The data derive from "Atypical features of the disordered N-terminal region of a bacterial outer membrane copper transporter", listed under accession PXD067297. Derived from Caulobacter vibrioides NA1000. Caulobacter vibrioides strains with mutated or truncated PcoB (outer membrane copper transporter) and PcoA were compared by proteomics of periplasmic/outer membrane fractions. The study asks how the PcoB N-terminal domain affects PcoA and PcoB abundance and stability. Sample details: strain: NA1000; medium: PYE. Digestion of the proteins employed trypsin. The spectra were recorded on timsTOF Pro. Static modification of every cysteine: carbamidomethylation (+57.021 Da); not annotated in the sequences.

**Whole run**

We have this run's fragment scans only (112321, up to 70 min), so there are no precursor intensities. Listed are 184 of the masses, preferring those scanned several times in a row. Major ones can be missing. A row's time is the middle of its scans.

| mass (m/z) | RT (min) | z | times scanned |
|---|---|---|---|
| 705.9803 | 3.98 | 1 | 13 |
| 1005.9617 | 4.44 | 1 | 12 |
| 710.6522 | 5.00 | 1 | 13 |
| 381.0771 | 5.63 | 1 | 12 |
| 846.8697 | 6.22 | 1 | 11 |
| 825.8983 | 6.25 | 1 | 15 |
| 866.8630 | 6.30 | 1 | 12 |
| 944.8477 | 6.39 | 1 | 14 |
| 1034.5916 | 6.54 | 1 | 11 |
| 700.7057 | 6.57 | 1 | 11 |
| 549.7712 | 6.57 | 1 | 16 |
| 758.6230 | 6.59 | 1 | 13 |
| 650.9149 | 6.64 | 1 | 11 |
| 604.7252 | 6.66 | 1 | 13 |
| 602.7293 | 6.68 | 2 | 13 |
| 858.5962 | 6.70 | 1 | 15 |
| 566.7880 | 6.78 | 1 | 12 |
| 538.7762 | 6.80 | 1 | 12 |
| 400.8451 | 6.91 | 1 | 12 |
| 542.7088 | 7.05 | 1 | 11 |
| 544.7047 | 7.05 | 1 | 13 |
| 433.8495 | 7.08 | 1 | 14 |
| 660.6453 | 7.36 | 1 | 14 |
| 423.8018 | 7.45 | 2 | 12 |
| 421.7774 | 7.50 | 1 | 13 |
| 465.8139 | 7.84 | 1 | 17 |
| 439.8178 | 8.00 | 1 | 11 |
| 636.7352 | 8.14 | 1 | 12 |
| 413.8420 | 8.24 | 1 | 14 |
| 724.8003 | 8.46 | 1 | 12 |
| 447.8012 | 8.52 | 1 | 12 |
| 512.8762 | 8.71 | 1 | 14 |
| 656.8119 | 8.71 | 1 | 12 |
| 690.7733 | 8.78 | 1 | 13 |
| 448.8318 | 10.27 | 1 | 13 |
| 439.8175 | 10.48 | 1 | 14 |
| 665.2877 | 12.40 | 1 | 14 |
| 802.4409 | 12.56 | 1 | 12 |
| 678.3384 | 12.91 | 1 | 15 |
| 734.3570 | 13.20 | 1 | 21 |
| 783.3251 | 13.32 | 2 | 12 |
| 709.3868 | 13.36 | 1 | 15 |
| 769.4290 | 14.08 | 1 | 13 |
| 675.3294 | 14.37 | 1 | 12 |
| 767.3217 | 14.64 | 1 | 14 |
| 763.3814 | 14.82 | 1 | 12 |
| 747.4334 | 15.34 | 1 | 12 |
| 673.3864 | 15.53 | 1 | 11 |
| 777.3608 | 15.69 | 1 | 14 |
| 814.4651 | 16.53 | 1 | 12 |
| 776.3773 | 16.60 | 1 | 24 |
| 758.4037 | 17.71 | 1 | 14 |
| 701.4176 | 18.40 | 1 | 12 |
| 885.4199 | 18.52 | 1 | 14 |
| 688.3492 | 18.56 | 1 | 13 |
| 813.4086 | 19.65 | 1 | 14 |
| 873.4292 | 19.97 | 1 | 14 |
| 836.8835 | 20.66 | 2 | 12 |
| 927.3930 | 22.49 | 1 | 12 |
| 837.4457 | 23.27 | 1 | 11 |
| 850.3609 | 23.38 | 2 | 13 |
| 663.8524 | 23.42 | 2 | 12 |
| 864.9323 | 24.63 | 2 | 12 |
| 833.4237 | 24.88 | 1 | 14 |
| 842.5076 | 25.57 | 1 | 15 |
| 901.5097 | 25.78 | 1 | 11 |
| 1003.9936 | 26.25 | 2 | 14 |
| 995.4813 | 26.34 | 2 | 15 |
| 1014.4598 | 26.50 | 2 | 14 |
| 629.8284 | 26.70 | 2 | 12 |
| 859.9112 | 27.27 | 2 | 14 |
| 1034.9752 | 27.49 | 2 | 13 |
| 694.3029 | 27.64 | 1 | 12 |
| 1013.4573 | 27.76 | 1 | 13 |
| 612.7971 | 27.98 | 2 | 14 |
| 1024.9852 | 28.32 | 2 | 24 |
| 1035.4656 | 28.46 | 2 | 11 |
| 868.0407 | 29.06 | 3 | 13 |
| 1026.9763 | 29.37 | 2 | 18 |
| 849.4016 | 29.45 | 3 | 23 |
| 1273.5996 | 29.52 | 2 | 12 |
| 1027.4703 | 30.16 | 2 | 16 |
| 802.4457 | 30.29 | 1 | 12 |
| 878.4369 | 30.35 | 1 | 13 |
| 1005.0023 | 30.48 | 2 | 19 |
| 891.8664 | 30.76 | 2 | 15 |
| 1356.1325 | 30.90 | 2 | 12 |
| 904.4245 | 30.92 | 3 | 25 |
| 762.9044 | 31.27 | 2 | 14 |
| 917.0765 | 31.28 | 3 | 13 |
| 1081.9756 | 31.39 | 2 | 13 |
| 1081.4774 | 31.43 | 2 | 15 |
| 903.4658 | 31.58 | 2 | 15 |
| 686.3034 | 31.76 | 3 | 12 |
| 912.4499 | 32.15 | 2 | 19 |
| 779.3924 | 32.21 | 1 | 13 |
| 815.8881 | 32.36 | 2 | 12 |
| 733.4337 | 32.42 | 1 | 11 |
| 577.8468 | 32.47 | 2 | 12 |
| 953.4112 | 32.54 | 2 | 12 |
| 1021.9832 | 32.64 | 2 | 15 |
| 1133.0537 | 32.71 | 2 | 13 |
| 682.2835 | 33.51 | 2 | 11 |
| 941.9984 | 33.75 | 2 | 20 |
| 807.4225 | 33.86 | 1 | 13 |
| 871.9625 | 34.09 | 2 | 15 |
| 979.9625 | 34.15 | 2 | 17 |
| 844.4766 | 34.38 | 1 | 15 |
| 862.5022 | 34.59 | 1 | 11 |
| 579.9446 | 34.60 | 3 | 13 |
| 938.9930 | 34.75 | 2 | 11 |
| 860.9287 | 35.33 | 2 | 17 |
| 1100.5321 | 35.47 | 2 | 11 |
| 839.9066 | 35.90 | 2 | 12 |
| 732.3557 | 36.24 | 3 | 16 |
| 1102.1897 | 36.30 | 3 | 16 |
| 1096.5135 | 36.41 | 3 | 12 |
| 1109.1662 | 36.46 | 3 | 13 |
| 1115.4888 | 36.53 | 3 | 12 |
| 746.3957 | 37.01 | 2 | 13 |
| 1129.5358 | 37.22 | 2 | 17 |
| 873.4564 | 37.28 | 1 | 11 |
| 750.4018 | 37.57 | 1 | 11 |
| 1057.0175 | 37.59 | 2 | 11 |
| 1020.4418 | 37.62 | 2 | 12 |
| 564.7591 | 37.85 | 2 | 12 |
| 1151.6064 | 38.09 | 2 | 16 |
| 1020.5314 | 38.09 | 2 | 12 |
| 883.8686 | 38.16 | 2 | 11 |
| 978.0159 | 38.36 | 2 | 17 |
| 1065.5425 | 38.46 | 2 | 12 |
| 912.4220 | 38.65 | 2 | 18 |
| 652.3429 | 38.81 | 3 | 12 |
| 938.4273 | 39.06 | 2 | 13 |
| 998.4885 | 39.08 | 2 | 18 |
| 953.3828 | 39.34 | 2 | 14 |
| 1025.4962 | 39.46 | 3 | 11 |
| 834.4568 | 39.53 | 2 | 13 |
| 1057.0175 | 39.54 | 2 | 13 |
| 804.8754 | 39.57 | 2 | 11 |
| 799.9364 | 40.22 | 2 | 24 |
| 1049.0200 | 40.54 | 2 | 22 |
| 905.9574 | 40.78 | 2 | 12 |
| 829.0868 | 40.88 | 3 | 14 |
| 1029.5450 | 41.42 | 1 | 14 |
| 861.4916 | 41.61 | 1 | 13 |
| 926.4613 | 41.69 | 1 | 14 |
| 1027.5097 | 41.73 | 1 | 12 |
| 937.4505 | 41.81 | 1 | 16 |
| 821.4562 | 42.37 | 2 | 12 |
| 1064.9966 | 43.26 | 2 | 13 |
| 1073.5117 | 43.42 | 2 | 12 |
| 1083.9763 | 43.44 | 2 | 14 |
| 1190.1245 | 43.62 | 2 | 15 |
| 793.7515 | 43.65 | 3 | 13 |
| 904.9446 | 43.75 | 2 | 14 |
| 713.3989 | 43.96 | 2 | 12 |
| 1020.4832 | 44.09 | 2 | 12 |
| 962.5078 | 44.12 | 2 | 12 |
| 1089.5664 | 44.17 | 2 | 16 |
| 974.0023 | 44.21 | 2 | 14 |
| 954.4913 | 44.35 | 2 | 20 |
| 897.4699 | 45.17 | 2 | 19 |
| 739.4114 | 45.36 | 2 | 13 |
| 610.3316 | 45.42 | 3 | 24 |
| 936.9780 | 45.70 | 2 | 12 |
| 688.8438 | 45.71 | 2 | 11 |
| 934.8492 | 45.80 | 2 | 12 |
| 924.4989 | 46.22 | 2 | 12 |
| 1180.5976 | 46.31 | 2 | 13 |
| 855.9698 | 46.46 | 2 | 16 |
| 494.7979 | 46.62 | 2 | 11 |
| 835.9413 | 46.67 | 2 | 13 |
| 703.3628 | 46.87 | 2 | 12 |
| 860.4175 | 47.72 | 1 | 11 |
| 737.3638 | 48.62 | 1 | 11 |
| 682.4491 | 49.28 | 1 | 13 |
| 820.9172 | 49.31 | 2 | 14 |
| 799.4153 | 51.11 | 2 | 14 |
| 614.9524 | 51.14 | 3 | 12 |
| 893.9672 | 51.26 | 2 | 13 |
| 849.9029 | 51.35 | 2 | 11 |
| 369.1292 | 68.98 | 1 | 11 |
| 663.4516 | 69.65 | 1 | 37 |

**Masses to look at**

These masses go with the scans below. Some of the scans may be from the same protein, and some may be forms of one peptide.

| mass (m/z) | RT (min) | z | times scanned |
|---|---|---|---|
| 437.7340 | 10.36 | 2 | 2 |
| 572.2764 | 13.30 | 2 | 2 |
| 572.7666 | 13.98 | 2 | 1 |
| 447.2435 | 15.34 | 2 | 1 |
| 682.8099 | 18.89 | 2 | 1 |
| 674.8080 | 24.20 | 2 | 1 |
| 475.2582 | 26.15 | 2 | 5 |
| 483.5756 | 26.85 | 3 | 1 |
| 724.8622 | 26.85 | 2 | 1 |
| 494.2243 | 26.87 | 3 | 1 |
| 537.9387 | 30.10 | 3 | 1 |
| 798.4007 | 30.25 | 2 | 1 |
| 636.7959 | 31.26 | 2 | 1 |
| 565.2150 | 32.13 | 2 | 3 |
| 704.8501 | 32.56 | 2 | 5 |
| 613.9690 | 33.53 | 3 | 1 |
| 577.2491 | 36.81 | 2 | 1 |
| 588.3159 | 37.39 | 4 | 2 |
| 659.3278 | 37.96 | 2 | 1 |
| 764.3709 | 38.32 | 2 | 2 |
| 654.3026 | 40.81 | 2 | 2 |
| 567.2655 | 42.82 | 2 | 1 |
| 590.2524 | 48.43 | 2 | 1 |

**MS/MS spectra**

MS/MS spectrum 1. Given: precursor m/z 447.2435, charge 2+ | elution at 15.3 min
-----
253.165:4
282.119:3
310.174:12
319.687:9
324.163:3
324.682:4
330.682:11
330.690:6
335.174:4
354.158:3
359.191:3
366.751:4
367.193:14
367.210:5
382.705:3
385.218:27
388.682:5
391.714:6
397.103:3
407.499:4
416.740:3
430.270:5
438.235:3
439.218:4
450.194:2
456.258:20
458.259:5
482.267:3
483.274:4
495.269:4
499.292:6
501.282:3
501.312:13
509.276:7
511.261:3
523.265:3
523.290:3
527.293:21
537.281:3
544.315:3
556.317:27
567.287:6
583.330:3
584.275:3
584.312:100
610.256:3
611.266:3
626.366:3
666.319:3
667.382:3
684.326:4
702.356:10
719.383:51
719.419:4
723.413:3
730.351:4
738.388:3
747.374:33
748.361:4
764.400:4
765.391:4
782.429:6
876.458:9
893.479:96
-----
Ion assignments: 310.174: y2 +YK, 367.193: y3 +G, 438.235: y4 +A, 509.276: y5 +A, 385.218: b3 +RLD, 456.258: b4 +A, 527.293: b5 +A, 584.312: b6 +G, 747.374: b7 +Y, 719.383: y7-H2O, 253.165: b2-NH3, 367.210: b3-H2O, 567.287: b6-NH3, 730.351: b7-NH3, 556.317: a6, 893.479: prec
First choice: RLDAAGYK, probability 99%
From: Threonine--tRNA ligase (thrS, B8GZS7)

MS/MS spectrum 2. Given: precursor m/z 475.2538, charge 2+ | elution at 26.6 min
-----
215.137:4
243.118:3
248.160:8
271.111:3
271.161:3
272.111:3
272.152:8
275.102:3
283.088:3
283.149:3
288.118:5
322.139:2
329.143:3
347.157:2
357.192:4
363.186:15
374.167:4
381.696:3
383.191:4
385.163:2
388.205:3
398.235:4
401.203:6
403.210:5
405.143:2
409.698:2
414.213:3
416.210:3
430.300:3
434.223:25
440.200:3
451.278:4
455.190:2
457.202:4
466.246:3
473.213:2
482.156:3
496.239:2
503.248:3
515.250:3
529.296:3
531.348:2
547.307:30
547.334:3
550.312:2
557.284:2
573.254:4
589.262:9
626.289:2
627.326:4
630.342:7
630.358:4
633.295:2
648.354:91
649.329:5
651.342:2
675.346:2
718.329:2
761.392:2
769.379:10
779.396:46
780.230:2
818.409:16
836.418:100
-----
Ion assignments: 248.160: y2 +TK, 363.186: y3 +D, 434.223: y4 +A, 547.307: y5 +L, 648.354: y6 +T, 779.396: y7 +M, 836.418: y8 +G, 416.210: y4-H2O, 529.296: y5-H2O, 630.342: y6-H2O, 761.392: y7-H2O, 818.409: y8-H2O, 466.246: prec-H2O++, 215.137: internal-TL, 288.118: internal-ADT, 401.203: internal-TLAD
First choice: LGMTLADTK, probability 99%
From: Threonine--tRNA ligase (thrS, B8GZS7)

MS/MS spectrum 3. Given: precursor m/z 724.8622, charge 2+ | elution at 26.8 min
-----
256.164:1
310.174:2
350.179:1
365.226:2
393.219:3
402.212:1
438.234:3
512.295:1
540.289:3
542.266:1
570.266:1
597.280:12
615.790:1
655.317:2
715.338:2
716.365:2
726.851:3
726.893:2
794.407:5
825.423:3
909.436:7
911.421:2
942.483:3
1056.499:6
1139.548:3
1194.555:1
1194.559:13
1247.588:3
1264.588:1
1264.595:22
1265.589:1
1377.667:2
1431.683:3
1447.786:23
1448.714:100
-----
Ion assignments: 310.174: y2 +YK, 438.234: y3 +Q, 794.407: y7, 909.436: y8 +D, 1056.499: y9 +F, 597.280: y10++ +H, 1264.595: y11 +A, 1377.667: y12 +I, 256.164: b3 +AIA, 393.219: b4 +H, 540.289: b5 +F, 655.317: b6 +D, 825.423: b8 +GI, 1139.548: b11 +GEQ, 1247.588: y11-NH3, 365.226: a4, 512.295: a5, 1448.714: prec, 1265.589: y11 isotope
First choice: AIAHFDGIGEQYK, probability 99%
From: Threonine--tRNA ligase (thrS, B8GZS7)

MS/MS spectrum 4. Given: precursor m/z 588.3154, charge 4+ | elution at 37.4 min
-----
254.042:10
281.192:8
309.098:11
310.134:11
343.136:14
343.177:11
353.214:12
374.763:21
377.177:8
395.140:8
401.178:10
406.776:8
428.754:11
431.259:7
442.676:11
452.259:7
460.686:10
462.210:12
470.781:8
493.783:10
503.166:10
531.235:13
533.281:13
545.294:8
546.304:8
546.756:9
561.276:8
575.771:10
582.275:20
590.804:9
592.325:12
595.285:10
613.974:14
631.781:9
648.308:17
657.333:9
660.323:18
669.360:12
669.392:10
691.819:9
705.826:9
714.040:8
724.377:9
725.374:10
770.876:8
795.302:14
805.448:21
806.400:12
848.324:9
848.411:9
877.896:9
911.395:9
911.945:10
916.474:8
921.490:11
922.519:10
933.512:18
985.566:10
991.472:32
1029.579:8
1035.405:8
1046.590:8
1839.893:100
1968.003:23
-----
Ion assignments: 431.259: y4, 545.294: y5 +N, 805.448: y7 +IF, 933.512: y8 +Q, 1046.590: y9 +I, 592.325: y10++ +H, 669.360: y12++ +PG, 806.400: y14++ +NC, 1839.893: y16 +PM, 613.974: y16+++, 1968.003: y17 +K, 916.474: y8-NH3, 1029.579: y9-NH3, 911.945: y16-NH3++, 533.281: internal-PGHIQ
First choice: VLAVKPMNCPGHIQIFNVGQK, probability 99%
From: Threonine--tRNA ligase (thrS, B8GZS7)

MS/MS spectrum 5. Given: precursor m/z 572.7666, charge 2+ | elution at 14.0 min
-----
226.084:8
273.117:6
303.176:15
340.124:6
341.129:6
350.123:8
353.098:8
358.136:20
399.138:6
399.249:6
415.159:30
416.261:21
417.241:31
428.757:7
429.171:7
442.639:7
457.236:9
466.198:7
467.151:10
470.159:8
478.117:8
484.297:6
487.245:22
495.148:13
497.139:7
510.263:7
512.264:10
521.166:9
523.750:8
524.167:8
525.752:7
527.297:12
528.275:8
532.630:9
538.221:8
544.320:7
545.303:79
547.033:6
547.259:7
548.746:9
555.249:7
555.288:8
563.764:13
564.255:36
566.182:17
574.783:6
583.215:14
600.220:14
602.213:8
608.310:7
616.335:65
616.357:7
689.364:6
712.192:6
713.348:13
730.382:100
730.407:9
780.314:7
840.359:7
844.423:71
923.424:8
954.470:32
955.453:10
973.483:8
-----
Ion assignments: 303.176: y2 +QR, 416.261: y3 +L, 545.303: y4 +Q[Deamidated], 616.335: y5 +A, 730.382: y6 +N, 844.423: y7 +N, 415.159: b4, 528.275: y4-NH3, 713.348: y6-NH3, 955.453: y8-NH3, 583.215: b6-NH3, 273.117: a3, 563.764: prec-H2O++, 564.255: prec-NH3++, 358.136: internal-DQN, 429.171: internal-NNAQ[Deamidated]
First choice: GDQNNAQ[Deamidated]LQR, probability 90%; alternatively GDQNNAQLQ[Deamidated]R, probability 5%
The doubt is over which residue is modified.
From: Threonine--tRNA ligase (thrS, B8GZS7)

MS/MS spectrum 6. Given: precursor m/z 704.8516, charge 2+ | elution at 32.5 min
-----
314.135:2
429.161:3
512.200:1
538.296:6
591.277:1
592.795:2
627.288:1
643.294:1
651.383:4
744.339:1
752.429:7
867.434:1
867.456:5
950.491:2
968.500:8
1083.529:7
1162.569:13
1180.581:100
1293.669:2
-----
Ion assignments: 538.296: y4, 651.383: y5 +I, 752.429: y6 +T, 867.456: y7 +D, 968.500: y8 +T, 1083.529: y9 +D, 1180.581: y10 +P, 1293.669: y11 +L, 950.491: y8-H2O, 1162.569: y10-H2O, 314.135: internal-PDT, 429.161: internal-PDTD, 643.294: internal-PDTDTI
First choice: DLPDTDTITVYR, probability 99%
From: Threonine--tRNA ligase (thrS, B8GZS7)

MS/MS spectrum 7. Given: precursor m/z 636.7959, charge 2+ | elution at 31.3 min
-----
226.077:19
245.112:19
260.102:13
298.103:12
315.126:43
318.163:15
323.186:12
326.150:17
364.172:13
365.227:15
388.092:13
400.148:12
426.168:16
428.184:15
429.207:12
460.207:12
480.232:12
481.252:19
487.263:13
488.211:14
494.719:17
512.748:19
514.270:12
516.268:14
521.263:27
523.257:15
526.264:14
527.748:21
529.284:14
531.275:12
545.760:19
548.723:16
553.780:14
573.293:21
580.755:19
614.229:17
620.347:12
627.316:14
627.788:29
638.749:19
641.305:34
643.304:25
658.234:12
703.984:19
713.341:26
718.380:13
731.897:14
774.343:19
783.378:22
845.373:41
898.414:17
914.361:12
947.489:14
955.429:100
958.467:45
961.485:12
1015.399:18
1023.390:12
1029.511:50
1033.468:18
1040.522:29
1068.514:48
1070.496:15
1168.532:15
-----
Ion assignments: 318.163: y3 +IGE, 774.343: y7, 845.373: y8 +A, 958.467: y9 +I, 1029.511: y10 +A, 315.126: b3 +NEA, 783.378: b7, 898.414: b8 +D, 955.429: b9 +G, 1068.514: b10 +I, 298.103: b3-NH3, 1040.522: a10, 627.788: prec-H2O++
First choice: NEAIAHFDGIGE, probability 99%
From: Threonine--tRNA ligase (thrS, B8GZS7)

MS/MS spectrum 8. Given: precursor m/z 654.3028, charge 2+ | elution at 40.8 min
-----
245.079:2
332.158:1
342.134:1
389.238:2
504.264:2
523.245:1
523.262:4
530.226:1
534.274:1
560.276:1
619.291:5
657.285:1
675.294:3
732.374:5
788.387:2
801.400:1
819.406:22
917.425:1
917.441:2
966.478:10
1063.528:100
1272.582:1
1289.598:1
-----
Ion assignments: 389.238: y3 +LEK, 504.264: y4 +D, 619.291: y5 +D, 732.374: y6 +L, 819.406: y7 +S, 966.478: y8 +F, 1063.528: y9 +P, 245.079: b2 +DE, 801.400: y7-H2O, 523.262: y9-H2O++, 332.158: internal-PFS, 675.294: internal-PFSLDD
First choice: DEPFSLDDLEK, probability 99%
From: Threonine--tRNA ligase (thrS, B8GZS7)

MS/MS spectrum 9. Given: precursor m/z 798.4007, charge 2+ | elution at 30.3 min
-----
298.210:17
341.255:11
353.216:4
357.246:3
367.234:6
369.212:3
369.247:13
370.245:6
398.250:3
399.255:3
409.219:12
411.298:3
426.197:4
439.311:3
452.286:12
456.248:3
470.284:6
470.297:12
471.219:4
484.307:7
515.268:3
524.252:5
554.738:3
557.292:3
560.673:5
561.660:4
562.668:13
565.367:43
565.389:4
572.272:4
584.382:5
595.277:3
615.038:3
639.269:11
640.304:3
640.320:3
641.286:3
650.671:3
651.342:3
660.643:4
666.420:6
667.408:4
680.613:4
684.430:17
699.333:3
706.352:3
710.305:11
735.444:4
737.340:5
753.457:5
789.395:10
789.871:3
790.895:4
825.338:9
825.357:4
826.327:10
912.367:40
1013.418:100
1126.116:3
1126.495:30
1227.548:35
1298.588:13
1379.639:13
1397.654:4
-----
Ion assignments: 409.219: y3 +YAR, 524.252: y4 +D, 639.269: y5 +D, 710.305: y6 +A, 825.338: y7 +D, 912.367: y8 +S, 1013.418: y9 +T, 1126.495: y10 +I, 1227.548: y11 +T, 1298.588: y12 +A, 1397.654: y13 +V, 699.333: y13++, 298.210: b3 +VVV, 369.247: b4 +A, 470.297: b5 +T, 684.430: b7 +IT, 641.286: y12-NH3++, 1379.639: y13-H2O, 452.286: b5-H2O, 565.367: b6-H2O, 666.420: b7-H2O, 753.457: b8-H2O, 341.255: a4, 789.395: prec-H2O++
First choice: VVVATITSDADDYAR, probability 99%
From: Threonine--tRNA ligase (thrS, B8GZS7)

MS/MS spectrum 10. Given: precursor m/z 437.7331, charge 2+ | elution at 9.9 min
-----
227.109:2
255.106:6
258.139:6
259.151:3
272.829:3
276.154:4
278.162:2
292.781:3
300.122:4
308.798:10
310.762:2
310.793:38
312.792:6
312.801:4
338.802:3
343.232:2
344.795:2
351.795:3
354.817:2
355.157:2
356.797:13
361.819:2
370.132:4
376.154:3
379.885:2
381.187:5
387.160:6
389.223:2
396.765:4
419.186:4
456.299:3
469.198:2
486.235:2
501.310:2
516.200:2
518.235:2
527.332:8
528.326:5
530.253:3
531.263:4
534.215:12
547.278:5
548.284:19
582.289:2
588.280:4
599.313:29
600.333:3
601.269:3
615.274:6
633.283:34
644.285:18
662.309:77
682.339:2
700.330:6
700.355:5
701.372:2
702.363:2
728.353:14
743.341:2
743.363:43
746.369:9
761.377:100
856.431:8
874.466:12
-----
Ion assignments: 276.154: y2 +EK, 547.278: y4 +RD, 662.309: y5 +D, 761.377: y6 +V, 381.187: y6++, 599.313: b5, 728.353: b6 +E, 530.253: y4-NH3, 743.363: y6-H2O, 582.289: b5-NH3, 700.355: a6, 387.160: internal-DRD, 516.200: internal-DRDE
First choice: IVDRDEK, probability 98%
From: Threonine--tRNA ligase (thrS, B8GZS7)

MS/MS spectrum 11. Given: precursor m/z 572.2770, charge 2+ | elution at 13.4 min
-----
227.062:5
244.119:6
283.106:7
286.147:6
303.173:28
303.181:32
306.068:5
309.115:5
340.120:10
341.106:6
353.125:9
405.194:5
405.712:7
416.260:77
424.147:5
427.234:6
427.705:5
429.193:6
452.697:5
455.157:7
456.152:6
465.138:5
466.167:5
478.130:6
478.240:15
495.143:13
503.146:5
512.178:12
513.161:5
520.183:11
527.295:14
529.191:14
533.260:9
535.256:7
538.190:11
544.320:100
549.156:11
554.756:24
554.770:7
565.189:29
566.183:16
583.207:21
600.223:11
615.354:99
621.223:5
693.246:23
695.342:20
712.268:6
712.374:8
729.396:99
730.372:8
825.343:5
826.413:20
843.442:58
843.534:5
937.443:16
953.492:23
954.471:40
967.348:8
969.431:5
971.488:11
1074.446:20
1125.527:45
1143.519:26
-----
Relative to scan 5, the neutral mass is about 0.98 Da lighter. Recurring here: that scan's y2 and y3. Moved by the same mass: scan 5's y4 to 544.320, y5 to 615.354, y6 to 729.396, y7 to 843.442.
Ion assignments: 303.181: y2 +QR, 416.260: y3 +L, 544.320: y4 +Q, 615.354: y5 +A, 729.396: y6 +N, 843.442: y7 +N, 971.488: y8 +Q, 529.191: b5, 969.431: b9, 286.147: y2-NH3, 527.295: y4-NH3, 712.374: y6-NH3, 826.413: y7-NH3, 954.471: y8-NH3, 535.256: y9-NH3++, 283.106: b3-H2O, 512.178: b5-NH3, 583.207: b6-NH3
First choice: GDQNNAQLQR, probability 99%
From: Threonine--tRNA ligase (thrS, B8GZS7)

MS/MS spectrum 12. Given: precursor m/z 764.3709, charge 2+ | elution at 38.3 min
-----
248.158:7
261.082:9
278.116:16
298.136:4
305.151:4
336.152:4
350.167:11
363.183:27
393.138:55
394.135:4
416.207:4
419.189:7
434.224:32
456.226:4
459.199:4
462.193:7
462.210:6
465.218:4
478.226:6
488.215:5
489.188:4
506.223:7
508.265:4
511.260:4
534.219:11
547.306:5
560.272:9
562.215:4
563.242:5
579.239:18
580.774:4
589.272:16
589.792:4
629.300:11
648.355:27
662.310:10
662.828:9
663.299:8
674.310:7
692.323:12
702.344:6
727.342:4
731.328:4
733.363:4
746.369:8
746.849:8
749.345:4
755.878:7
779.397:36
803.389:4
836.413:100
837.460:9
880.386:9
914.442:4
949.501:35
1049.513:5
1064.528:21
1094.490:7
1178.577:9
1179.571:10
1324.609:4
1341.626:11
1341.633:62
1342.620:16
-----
Compared with scan 2, the neutral mass is about 578.23 Da heavier. Shared peaks include that scan's y2, y3, y4, y5, y6, y7 and y8.
Ion assignments: 248.158: y2 +TK, 363.183: y3 +D, 434.224: y4 +A, 547.306: y5 +L, 648.355: y6 +T, 779.397: y7 +M, 836.413: y8 +G, 949.501: y9 +L, 1064.528: y10 +D, 1178.577: y11 +N, 589.792: y11++, 1341.633: y12 +Y, 350.167: b3 +SVY, 579.239: b5 +ND, 692.323: b6 +L, 749.345: b7 +G, 880.386: b8 +M, 1324.609: y12-NH3, 662.310: y12-H2O++, 562.215: b5-NH3, 674.310: b6-H2O, 731.328: b7-H2O, 278.116: internal-YN, 393.138: internal-YND, 506.223: internal-YNDL, 1179.571: y11 isotope
First choice: SVYNDLGMTLADTK, probability 99%
From: Threonine--tRNA ligase (thrS, B8GZS7)

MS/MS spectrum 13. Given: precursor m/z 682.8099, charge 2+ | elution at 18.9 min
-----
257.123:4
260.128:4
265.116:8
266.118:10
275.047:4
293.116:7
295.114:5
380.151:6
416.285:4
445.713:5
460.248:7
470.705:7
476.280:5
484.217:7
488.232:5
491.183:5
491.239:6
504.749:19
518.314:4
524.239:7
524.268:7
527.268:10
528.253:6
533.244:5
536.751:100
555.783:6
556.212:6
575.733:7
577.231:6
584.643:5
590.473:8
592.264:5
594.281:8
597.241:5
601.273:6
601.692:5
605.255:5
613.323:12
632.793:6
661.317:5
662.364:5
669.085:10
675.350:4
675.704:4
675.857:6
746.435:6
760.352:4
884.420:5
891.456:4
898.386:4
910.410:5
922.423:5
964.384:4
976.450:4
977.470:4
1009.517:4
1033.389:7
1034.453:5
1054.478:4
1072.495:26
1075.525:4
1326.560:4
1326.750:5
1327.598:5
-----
Ion assignments: 613.323: y5, 760.352: y6 +M[Oxidation], 488.232: y9++ +SGA, 1072.495: y10 +P, 536.751: y10++, 601.273: y11++ +E, 293.116: b2 +YE, 605.255: b6, 1054.478: y10-H2O, 592.264: y11-H2O++, 265.116: a2, 597.241: internal-PSGAM[Oxidation]H
First choice: YEPSGAM[Oxidation]HGIMR, probability 85%; alternatively another sequence or form, probability 15%
From: Threonine--tRNA ligase (thrS, B8GZS7)

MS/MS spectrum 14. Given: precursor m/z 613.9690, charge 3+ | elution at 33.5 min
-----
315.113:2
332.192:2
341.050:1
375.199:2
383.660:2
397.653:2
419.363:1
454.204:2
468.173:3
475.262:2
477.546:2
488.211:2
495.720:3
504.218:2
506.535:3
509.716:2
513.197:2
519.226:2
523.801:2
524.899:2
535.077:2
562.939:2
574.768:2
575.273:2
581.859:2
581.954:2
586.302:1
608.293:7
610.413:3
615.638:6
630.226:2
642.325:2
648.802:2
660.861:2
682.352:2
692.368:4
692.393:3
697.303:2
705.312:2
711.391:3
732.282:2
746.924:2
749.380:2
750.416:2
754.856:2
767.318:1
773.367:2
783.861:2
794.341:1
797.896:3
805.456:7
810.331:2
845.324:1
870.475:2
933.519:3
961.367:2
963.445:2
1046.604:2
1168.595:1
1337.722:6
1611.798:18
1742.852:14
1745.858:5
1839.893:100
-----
Against scan 4, the neutral mass is about 510.35 Da lighter. Shared peaks include that scan's y7, y8 and y9.
Ion assignments: 332.192: y3 +GQK, 692.368: y6 +FNV, 805.456: y7 +I, 933.519: y8 +Q, 1046.604: y9 +I, 523.801: y9++, 1337.722: y12 +PGH, 749.380: y13++ +C, 1611.798: y14 +N, 1742.852: y15 +M, 397.653: b7++, 454.204: b8++ +I, 574.768: b10++ +QI, 705.312: b12++ +FN, 754.856: b13++ +V, 660.861: y12-NH3++, 797.896: y14-NH3++, 509.716: b9-NH3++, 608.293: prec-NH3+++, 1839.893: prec, 315.113: internal-CPG, 375.199: internal-IFN
First choice: PMNCPGHIQIFNVGQK, probability 99%
From: Threonine--tRNA ligase (thrS, B8GZS7)

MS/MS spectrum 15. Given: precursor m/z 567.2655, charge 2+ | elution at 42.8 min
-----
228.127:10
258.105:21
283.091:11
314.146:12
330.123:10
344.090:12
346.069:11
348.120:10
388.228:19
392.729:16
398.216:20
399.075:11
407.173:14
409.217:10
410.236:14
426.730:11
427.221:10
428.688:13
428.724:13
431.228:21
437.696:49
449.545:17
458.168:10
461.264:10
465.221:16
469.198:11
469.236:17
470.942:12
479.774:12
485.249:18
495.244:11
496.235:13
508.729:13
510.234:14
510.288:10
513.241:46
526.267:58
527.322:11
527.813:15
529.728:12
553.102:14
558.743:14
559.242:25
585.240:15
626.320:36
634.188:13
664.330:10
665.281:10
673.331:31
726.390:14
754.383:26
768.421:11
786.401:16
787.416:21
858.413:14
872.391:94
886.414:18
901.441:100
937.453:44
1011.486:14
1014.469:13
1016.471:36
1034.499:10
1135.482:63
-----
Ion assignments: 526.267: y4, 673.331: y5 +F, 786.401: y6 +L, 901.441: y7 +D, 348.120: b3 +TMD, 858.413: b7, 258.105: y2-H2O, 1014.469: y8-H2O, 398.216: internal-LFH, 513.241: internal-DLFH
First choice: TMDLFHIQE, probability 99%
From: Threonine--tRNA ligase (thrS, B8GZS7)

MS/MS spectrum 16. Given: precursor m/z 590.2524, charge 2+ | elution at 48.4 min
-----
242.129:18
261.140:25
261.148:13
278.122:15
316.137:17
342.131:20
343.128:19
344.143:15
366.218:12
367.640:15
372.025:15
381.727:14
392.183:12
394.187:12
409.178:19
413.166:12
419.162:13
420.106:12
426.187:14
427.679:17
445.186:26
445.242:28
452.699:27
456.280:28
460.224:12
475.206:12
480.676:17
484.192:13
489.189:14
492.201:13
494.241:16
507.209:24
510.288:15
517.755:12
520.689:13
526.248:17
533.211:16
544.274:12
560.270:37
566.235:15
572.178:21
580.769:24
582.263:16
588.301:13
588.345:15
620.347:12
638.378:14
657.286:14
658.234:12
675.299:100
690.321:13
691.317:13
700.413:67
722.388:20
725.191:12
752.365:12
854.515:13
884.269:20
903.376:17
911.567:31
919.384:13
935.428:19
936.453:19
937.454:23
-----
Ion assignments: 261.148: y2 +LE, 691.317: y6, 935.428: y8 +PF, 342.131: b3 +DEP, 489.189: b4 +F, 919.384: b8
First choice: DEPFSLDDLE, probability 25%; alternatively another sequence or form, probability 75%
From: Threonine--tRNA ligase (thrS, B8GZS7), if the peptide is right

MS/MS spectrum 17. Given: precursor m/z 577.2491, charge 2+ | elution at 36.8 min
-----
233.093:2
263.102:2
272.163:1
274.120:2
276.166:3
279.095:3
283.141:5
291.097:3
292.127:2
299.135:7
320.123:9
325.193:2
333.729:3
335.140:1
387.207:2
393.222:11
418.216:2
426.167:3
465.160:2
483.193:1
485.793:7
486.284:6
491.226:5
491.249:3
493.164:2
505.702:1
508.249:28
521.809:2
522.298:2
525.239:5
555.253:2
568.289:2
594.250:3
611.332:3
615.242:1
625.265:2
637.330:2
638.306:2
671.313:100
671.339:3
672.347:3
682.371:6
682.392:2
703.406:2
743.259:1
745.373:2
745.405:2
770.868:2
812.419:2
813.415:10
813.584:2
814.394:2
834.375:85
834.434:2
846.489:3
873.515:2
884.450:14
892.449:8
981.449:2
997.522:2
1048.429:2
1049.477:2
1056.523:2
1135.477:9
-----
Ion assignments: 393.222: y3 +FAR, 508.249: y4 +D, 671.313: y5 +Y, 834.375: y6 +Y, 981.449: y7 +F, 491.226: y7++, 320.123: b3 +DGF, 743.259: b6-H2O, 292.127: a3, 263.102: internal-DF, 279.095: internal-YD, 426.167: internal-YDF
First choice: DGFYYDFAR, probability 99%
From: Threonine--tRNA ligase (thrS, B8GZS7)

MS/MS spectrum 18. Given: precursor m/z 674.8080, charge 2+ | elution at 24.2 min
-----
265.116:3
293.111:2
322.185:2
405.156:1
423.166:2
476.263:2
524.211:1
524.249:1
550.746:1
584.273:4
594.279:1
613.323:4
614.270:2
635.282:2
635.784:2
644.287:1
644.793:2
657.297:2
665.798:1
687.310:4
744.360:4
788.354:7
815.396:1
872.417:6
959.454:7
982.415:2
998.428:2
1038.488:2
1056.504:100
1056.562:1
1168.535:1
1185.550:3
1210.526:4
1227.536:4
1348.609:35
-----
Against scan 13, the neutral mass is about 16.00 Da lighter. Recurring here: scan 13's b2 and y5. Shifted by that mass: scan 13's y6 to 744.360, y10 to 1056.504.
Ion assignments: 476.263: y4, 613.323: y5 +H, 744.360: y6 +M, 815.396: y7 +A, 872.417: y8 +G, 959.454: y9 +S, 1056.504: y10 +P, 1185.550: y11 +E, 293.111: b2 +YE, 1038.488: y10-H2O, 1168.535: y11-NH3, 584.273: y11-H2O++, 265.116: a2, 665.798: prec-H2O++, 1348.609: prec
First choice: YEPSGAMHGIMR, probability 99%
From: Threonine--tRNA ligase (thrS, B8GZS7)

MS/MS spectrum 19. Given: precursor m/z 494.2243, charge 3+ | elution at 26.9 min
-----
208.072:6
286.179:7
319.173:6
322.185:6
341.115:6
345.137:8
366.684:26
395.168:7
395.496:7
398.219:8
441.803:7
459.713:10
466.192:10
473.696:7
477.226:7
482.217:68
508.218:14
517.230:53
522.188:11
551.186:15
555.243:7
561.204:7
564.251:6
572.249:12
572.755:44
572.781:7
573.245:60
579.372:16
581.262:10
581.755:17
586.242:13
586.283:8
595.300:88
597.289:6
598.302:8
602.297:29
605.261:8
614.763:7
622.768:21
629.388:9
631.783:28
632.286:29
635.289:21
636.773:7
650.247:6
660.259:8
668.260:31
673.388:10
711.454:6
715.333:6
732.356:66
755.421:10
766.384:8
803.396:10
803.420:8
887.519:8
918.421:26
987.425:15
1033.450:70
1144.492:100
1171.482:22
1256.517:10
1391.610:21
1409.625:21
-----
Ion assignments: 482.217: y3 +FCR, 595.300: y4 +I, 732.356: y5 +H, 366.684: y5++, 803.396: y6 +A, 918.421: y7 +D, 459.713: y7++, 1033.450: y8 +D, 517.230: y8++, 581.262: y9++ +Q, 631.783: y10++ +T, 1409.625: y11 +F, 715.333: y5-NH3, 508.218: y8-H2O++, 1144.492: y9-NH3, 572.249: y9-H2O++, 622.768: y10-H2O++, 1391.610: y11-H2O, 660.259: b6-H2O, 322.185: internal-AHI, 345.137: internal-TQD, 398.219: internal-HIF, 632.286: y10++ isotope
First choice: AFTQDDAHIFCR, probability 99%
From: Threonine--tRNA ligase (thrS, B8GZS7)

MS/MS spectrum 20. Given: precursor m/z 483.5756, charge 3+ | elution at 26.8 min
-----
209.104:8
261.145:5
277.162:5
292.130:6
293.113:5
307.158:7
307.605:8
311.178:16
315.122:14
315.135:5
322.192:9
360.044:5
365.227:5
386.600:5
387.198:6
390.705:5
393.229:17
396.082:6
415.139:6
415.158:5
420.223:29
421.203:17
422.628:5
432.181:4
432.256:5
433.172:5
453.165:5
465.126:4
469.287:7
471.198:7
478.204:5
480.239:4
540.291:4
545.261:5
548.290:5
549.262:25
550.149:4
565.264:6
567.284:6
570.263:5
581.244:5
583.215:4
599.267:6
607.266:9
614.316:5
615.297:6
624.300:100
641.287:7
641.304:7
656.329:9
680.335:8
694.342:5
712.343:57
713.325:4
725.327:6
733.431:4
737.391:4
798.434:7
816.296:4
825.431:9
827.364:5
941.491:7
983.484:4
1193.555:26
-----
Same neutral mass as scan 3, at another charge and at about the same time. Shared peaks include that scan's b4, b5 and b8.
Ion assignments: 567.284: y4, 624.300: y5 +G, 737.391: y6 +I, 1193.555: y10, 393.229: b4, 540.291: b5 +F, 712.343: b7 +DG, 825.431: b8 +I, 420.223: y3-H2O, 421.203: y3-NH3, 549.262: y4-H2O, 607.266: y5-NH3, 680.335: y12-H2O++, 694.342: b7-H2O, 209.104: internal-AH, 292.130: internal-QY, 471.198: internal-AHFD
First choice: AIAHFDGIGEQYK, probability 99%
From: Threonine--tRNA ligase (thrS, B8GZS7)

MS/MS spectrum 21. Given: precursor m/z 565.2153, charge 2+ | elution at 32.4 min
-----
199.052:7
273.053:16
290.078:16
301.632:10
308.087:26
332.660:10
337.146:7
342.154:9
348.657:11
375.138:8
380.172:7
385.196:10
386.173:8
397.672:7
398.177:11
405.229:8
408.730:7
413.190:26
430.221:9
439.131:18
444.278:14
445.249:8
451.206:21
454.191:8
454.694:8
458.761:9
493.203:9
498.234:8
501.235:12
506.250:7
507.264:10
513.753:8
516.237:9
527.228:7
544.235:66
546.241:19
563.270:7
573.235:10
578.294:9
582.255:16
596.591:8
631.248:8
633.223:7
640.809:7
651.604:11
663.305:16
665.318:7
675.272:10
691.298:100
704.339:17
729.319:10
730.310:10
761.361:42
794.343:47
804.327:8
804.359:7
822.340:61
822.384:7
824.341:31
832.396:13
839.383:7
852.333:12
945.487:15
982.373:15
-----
Ion assignments: 308.087: y2 +CE, 439.131: y3 +M, 342.154: b3 +FGH, 413.190: b4 +A, 544.235: b5 +M, 691.298: b6 +F, 822.340: b7 +M, 982.373: b8 +C, 290.078: y2-H2O, 337.146: b6-H2O++, 804.327: b7-H2O, 385.196: a4, 516.237: a5, 663.305: a6, 794.343: a7
First choice: FGHAMFMCE, probability 99%
From: Threonine--tRNA ligase (thrS, B8GZS7)

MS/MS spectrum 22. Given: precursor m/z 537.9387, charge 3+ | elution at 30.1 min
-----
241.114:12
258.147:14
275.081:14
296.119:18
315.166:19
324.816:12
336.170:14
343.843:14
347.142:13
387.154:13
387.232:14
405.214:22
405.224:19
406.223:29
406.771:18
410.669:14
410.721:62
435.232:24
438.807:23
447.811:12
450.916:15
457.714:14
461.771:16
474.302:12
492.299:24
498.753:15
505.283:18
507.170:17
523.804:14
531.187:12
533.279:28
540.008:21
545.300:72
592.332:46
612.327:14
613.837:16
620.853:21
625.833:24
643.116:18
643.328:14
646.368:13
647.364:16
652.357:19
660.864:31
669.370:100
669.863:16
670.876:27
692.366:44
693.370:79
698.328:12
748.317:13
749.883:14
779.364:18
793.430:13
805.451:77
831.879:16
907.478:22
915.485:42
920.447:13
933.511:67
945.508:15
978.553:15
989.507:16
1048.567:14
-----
Against scan 14, the neutral mass is about 228.09 Da lighter. The peaks in common include scan 14's y6, y7, y8 and y9++.
Ion assignments: 545.300: y5, 692.366: y6 +F, 805.451: y7 +I, 933.511: y8 +Q, 523.804: y9++ +I, 592.332: y10++ +H, 620.853: y11++ +G, 669.370: y12++ +P, 275.081: b2 +NC, 920.447: b8, 258.147: y2-NH3, 315.166: y3-NH3, 612.327: y11-NH3++, 660.864: y12-NH3++, 405.224: internal-PGHI, 533.279: internal-PGHIQ, 646.368: internal-PGHIQI
First choice: NCPGHIQIFNVGQK, probability 99%
From: Threonine--tRNA ligase (thrS, B8GZS7)

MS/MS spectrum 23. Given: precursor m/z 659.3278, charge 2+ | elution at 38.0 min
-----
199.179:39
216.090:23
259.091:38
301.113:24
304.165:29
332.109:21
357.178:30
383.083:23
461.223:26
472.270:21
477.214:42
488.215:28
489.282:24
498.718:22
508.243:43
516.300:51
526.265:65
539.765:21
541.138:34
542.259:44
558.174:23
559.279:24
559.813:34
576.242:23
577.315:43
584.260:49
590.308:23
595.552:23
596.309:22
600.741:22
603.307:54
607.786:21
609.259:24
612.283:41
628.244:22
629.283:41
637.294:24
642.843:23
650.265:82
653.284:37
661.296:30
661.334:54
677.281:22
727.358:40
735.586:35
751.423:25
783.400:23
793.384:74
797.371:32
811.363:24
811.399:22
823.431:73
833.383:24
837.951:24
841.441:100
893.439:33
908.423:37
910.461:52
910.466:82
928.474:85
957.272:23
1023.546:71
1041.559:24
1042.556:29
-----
Ion assignments: 477.214: y4, 590.308: y5 +L, 357.178: b4, 542.259: b6 +GQ, 629.283: b7 +S, 841.441: b9 +VL, 928.474: b10 +S, 1041.559: b11 +L, 259.091: y2-H2O, 823.431: b9-H2O, 910.461: b10-H2O, 1023.546: b11-H2O, 301.113: internal-GGEG, 1042.556: b11 isotope
First choice: LGGEGQSVLSLEE, probability 99%
From: Threonine--tRNA ligase (thrS, B8GZS7)

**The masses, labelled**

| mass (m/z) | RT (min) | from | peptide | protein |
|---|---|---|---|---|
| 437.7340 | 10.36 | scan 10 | IVDRDEK | thrS |
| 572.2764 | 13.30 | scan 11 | GDQNNAQLQR | thrS |
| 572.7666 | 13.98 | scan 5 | GDQNNAQ[Deamidated]LQR (site uncertain) | thrS |
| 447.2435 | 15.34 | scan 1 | RLDAAGYK | thrS |
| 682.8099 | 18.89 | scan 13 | YEPSGAM[Oxidation]HGIMR | thrS |
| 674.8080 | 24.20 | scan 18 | YEPSGAMHGIMR | thrS |
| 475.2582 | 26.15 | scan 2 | LGMTLADTK | thrS |
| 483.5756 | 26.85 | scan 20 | AIAHFDGIGEQYK | thrS |
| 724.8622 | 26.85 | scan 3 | AIAHFDGIGEQYK | thrS |
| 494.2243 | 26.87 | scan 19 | AFTQDDAHIFCR | thrS |
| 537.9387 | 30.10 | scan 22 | NCPGHIQIFNVGQK | thrS |
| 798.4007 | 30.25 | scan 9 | VVVATITSDADDYAR | thrS |
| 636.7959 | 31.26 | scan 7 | NEAIAHFDGIGE | thrS |
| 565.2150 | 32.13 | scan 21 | FGHAMFMCE | thrS |
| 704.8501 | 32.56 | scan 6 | DLPDTDTITVYR | thrS |
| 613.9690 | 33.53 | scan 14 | PMNCPGHIQIFNVGQK | thrS |
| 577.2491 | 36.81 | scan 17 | DGFYYDFAR | thrS |
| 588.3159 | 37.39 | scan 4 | VLAVKPMNCPGHIQIFNVGQK | thrS |
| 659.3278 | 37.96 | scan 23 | LGGEGQSVLSLEE | thrS |
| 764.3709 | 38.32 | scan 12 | SVYNDLGMTLADTK | thrS |
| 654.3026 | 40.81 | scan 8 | DEPFSLDDLEK | thrS |
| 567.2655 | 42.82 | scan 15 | TMDLFHIQE | thrS |
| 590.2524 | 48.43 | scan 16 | DEPFSLDDLE (only a guess) | thrS, if the peptide is right |

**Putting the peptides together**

- Scans 1, 2, 3, 4, 5, 6, 7, 8, 9, 10, 11, 12, 13, 14, 15, 17, 18, 19, 20, 21, 22 and 23: 19 peptides of Threonine--tRNA ligase (thrS, B8GZS7). These scans cover residues 105-124, 132-138, 147-161, 167-178, 213-222, 255-263, 289-296, 318-326, 332-352, 370-381, 384-395, 412-425, 548-562 and 617-629 of its 655 residues. Scan 16 may belong here too.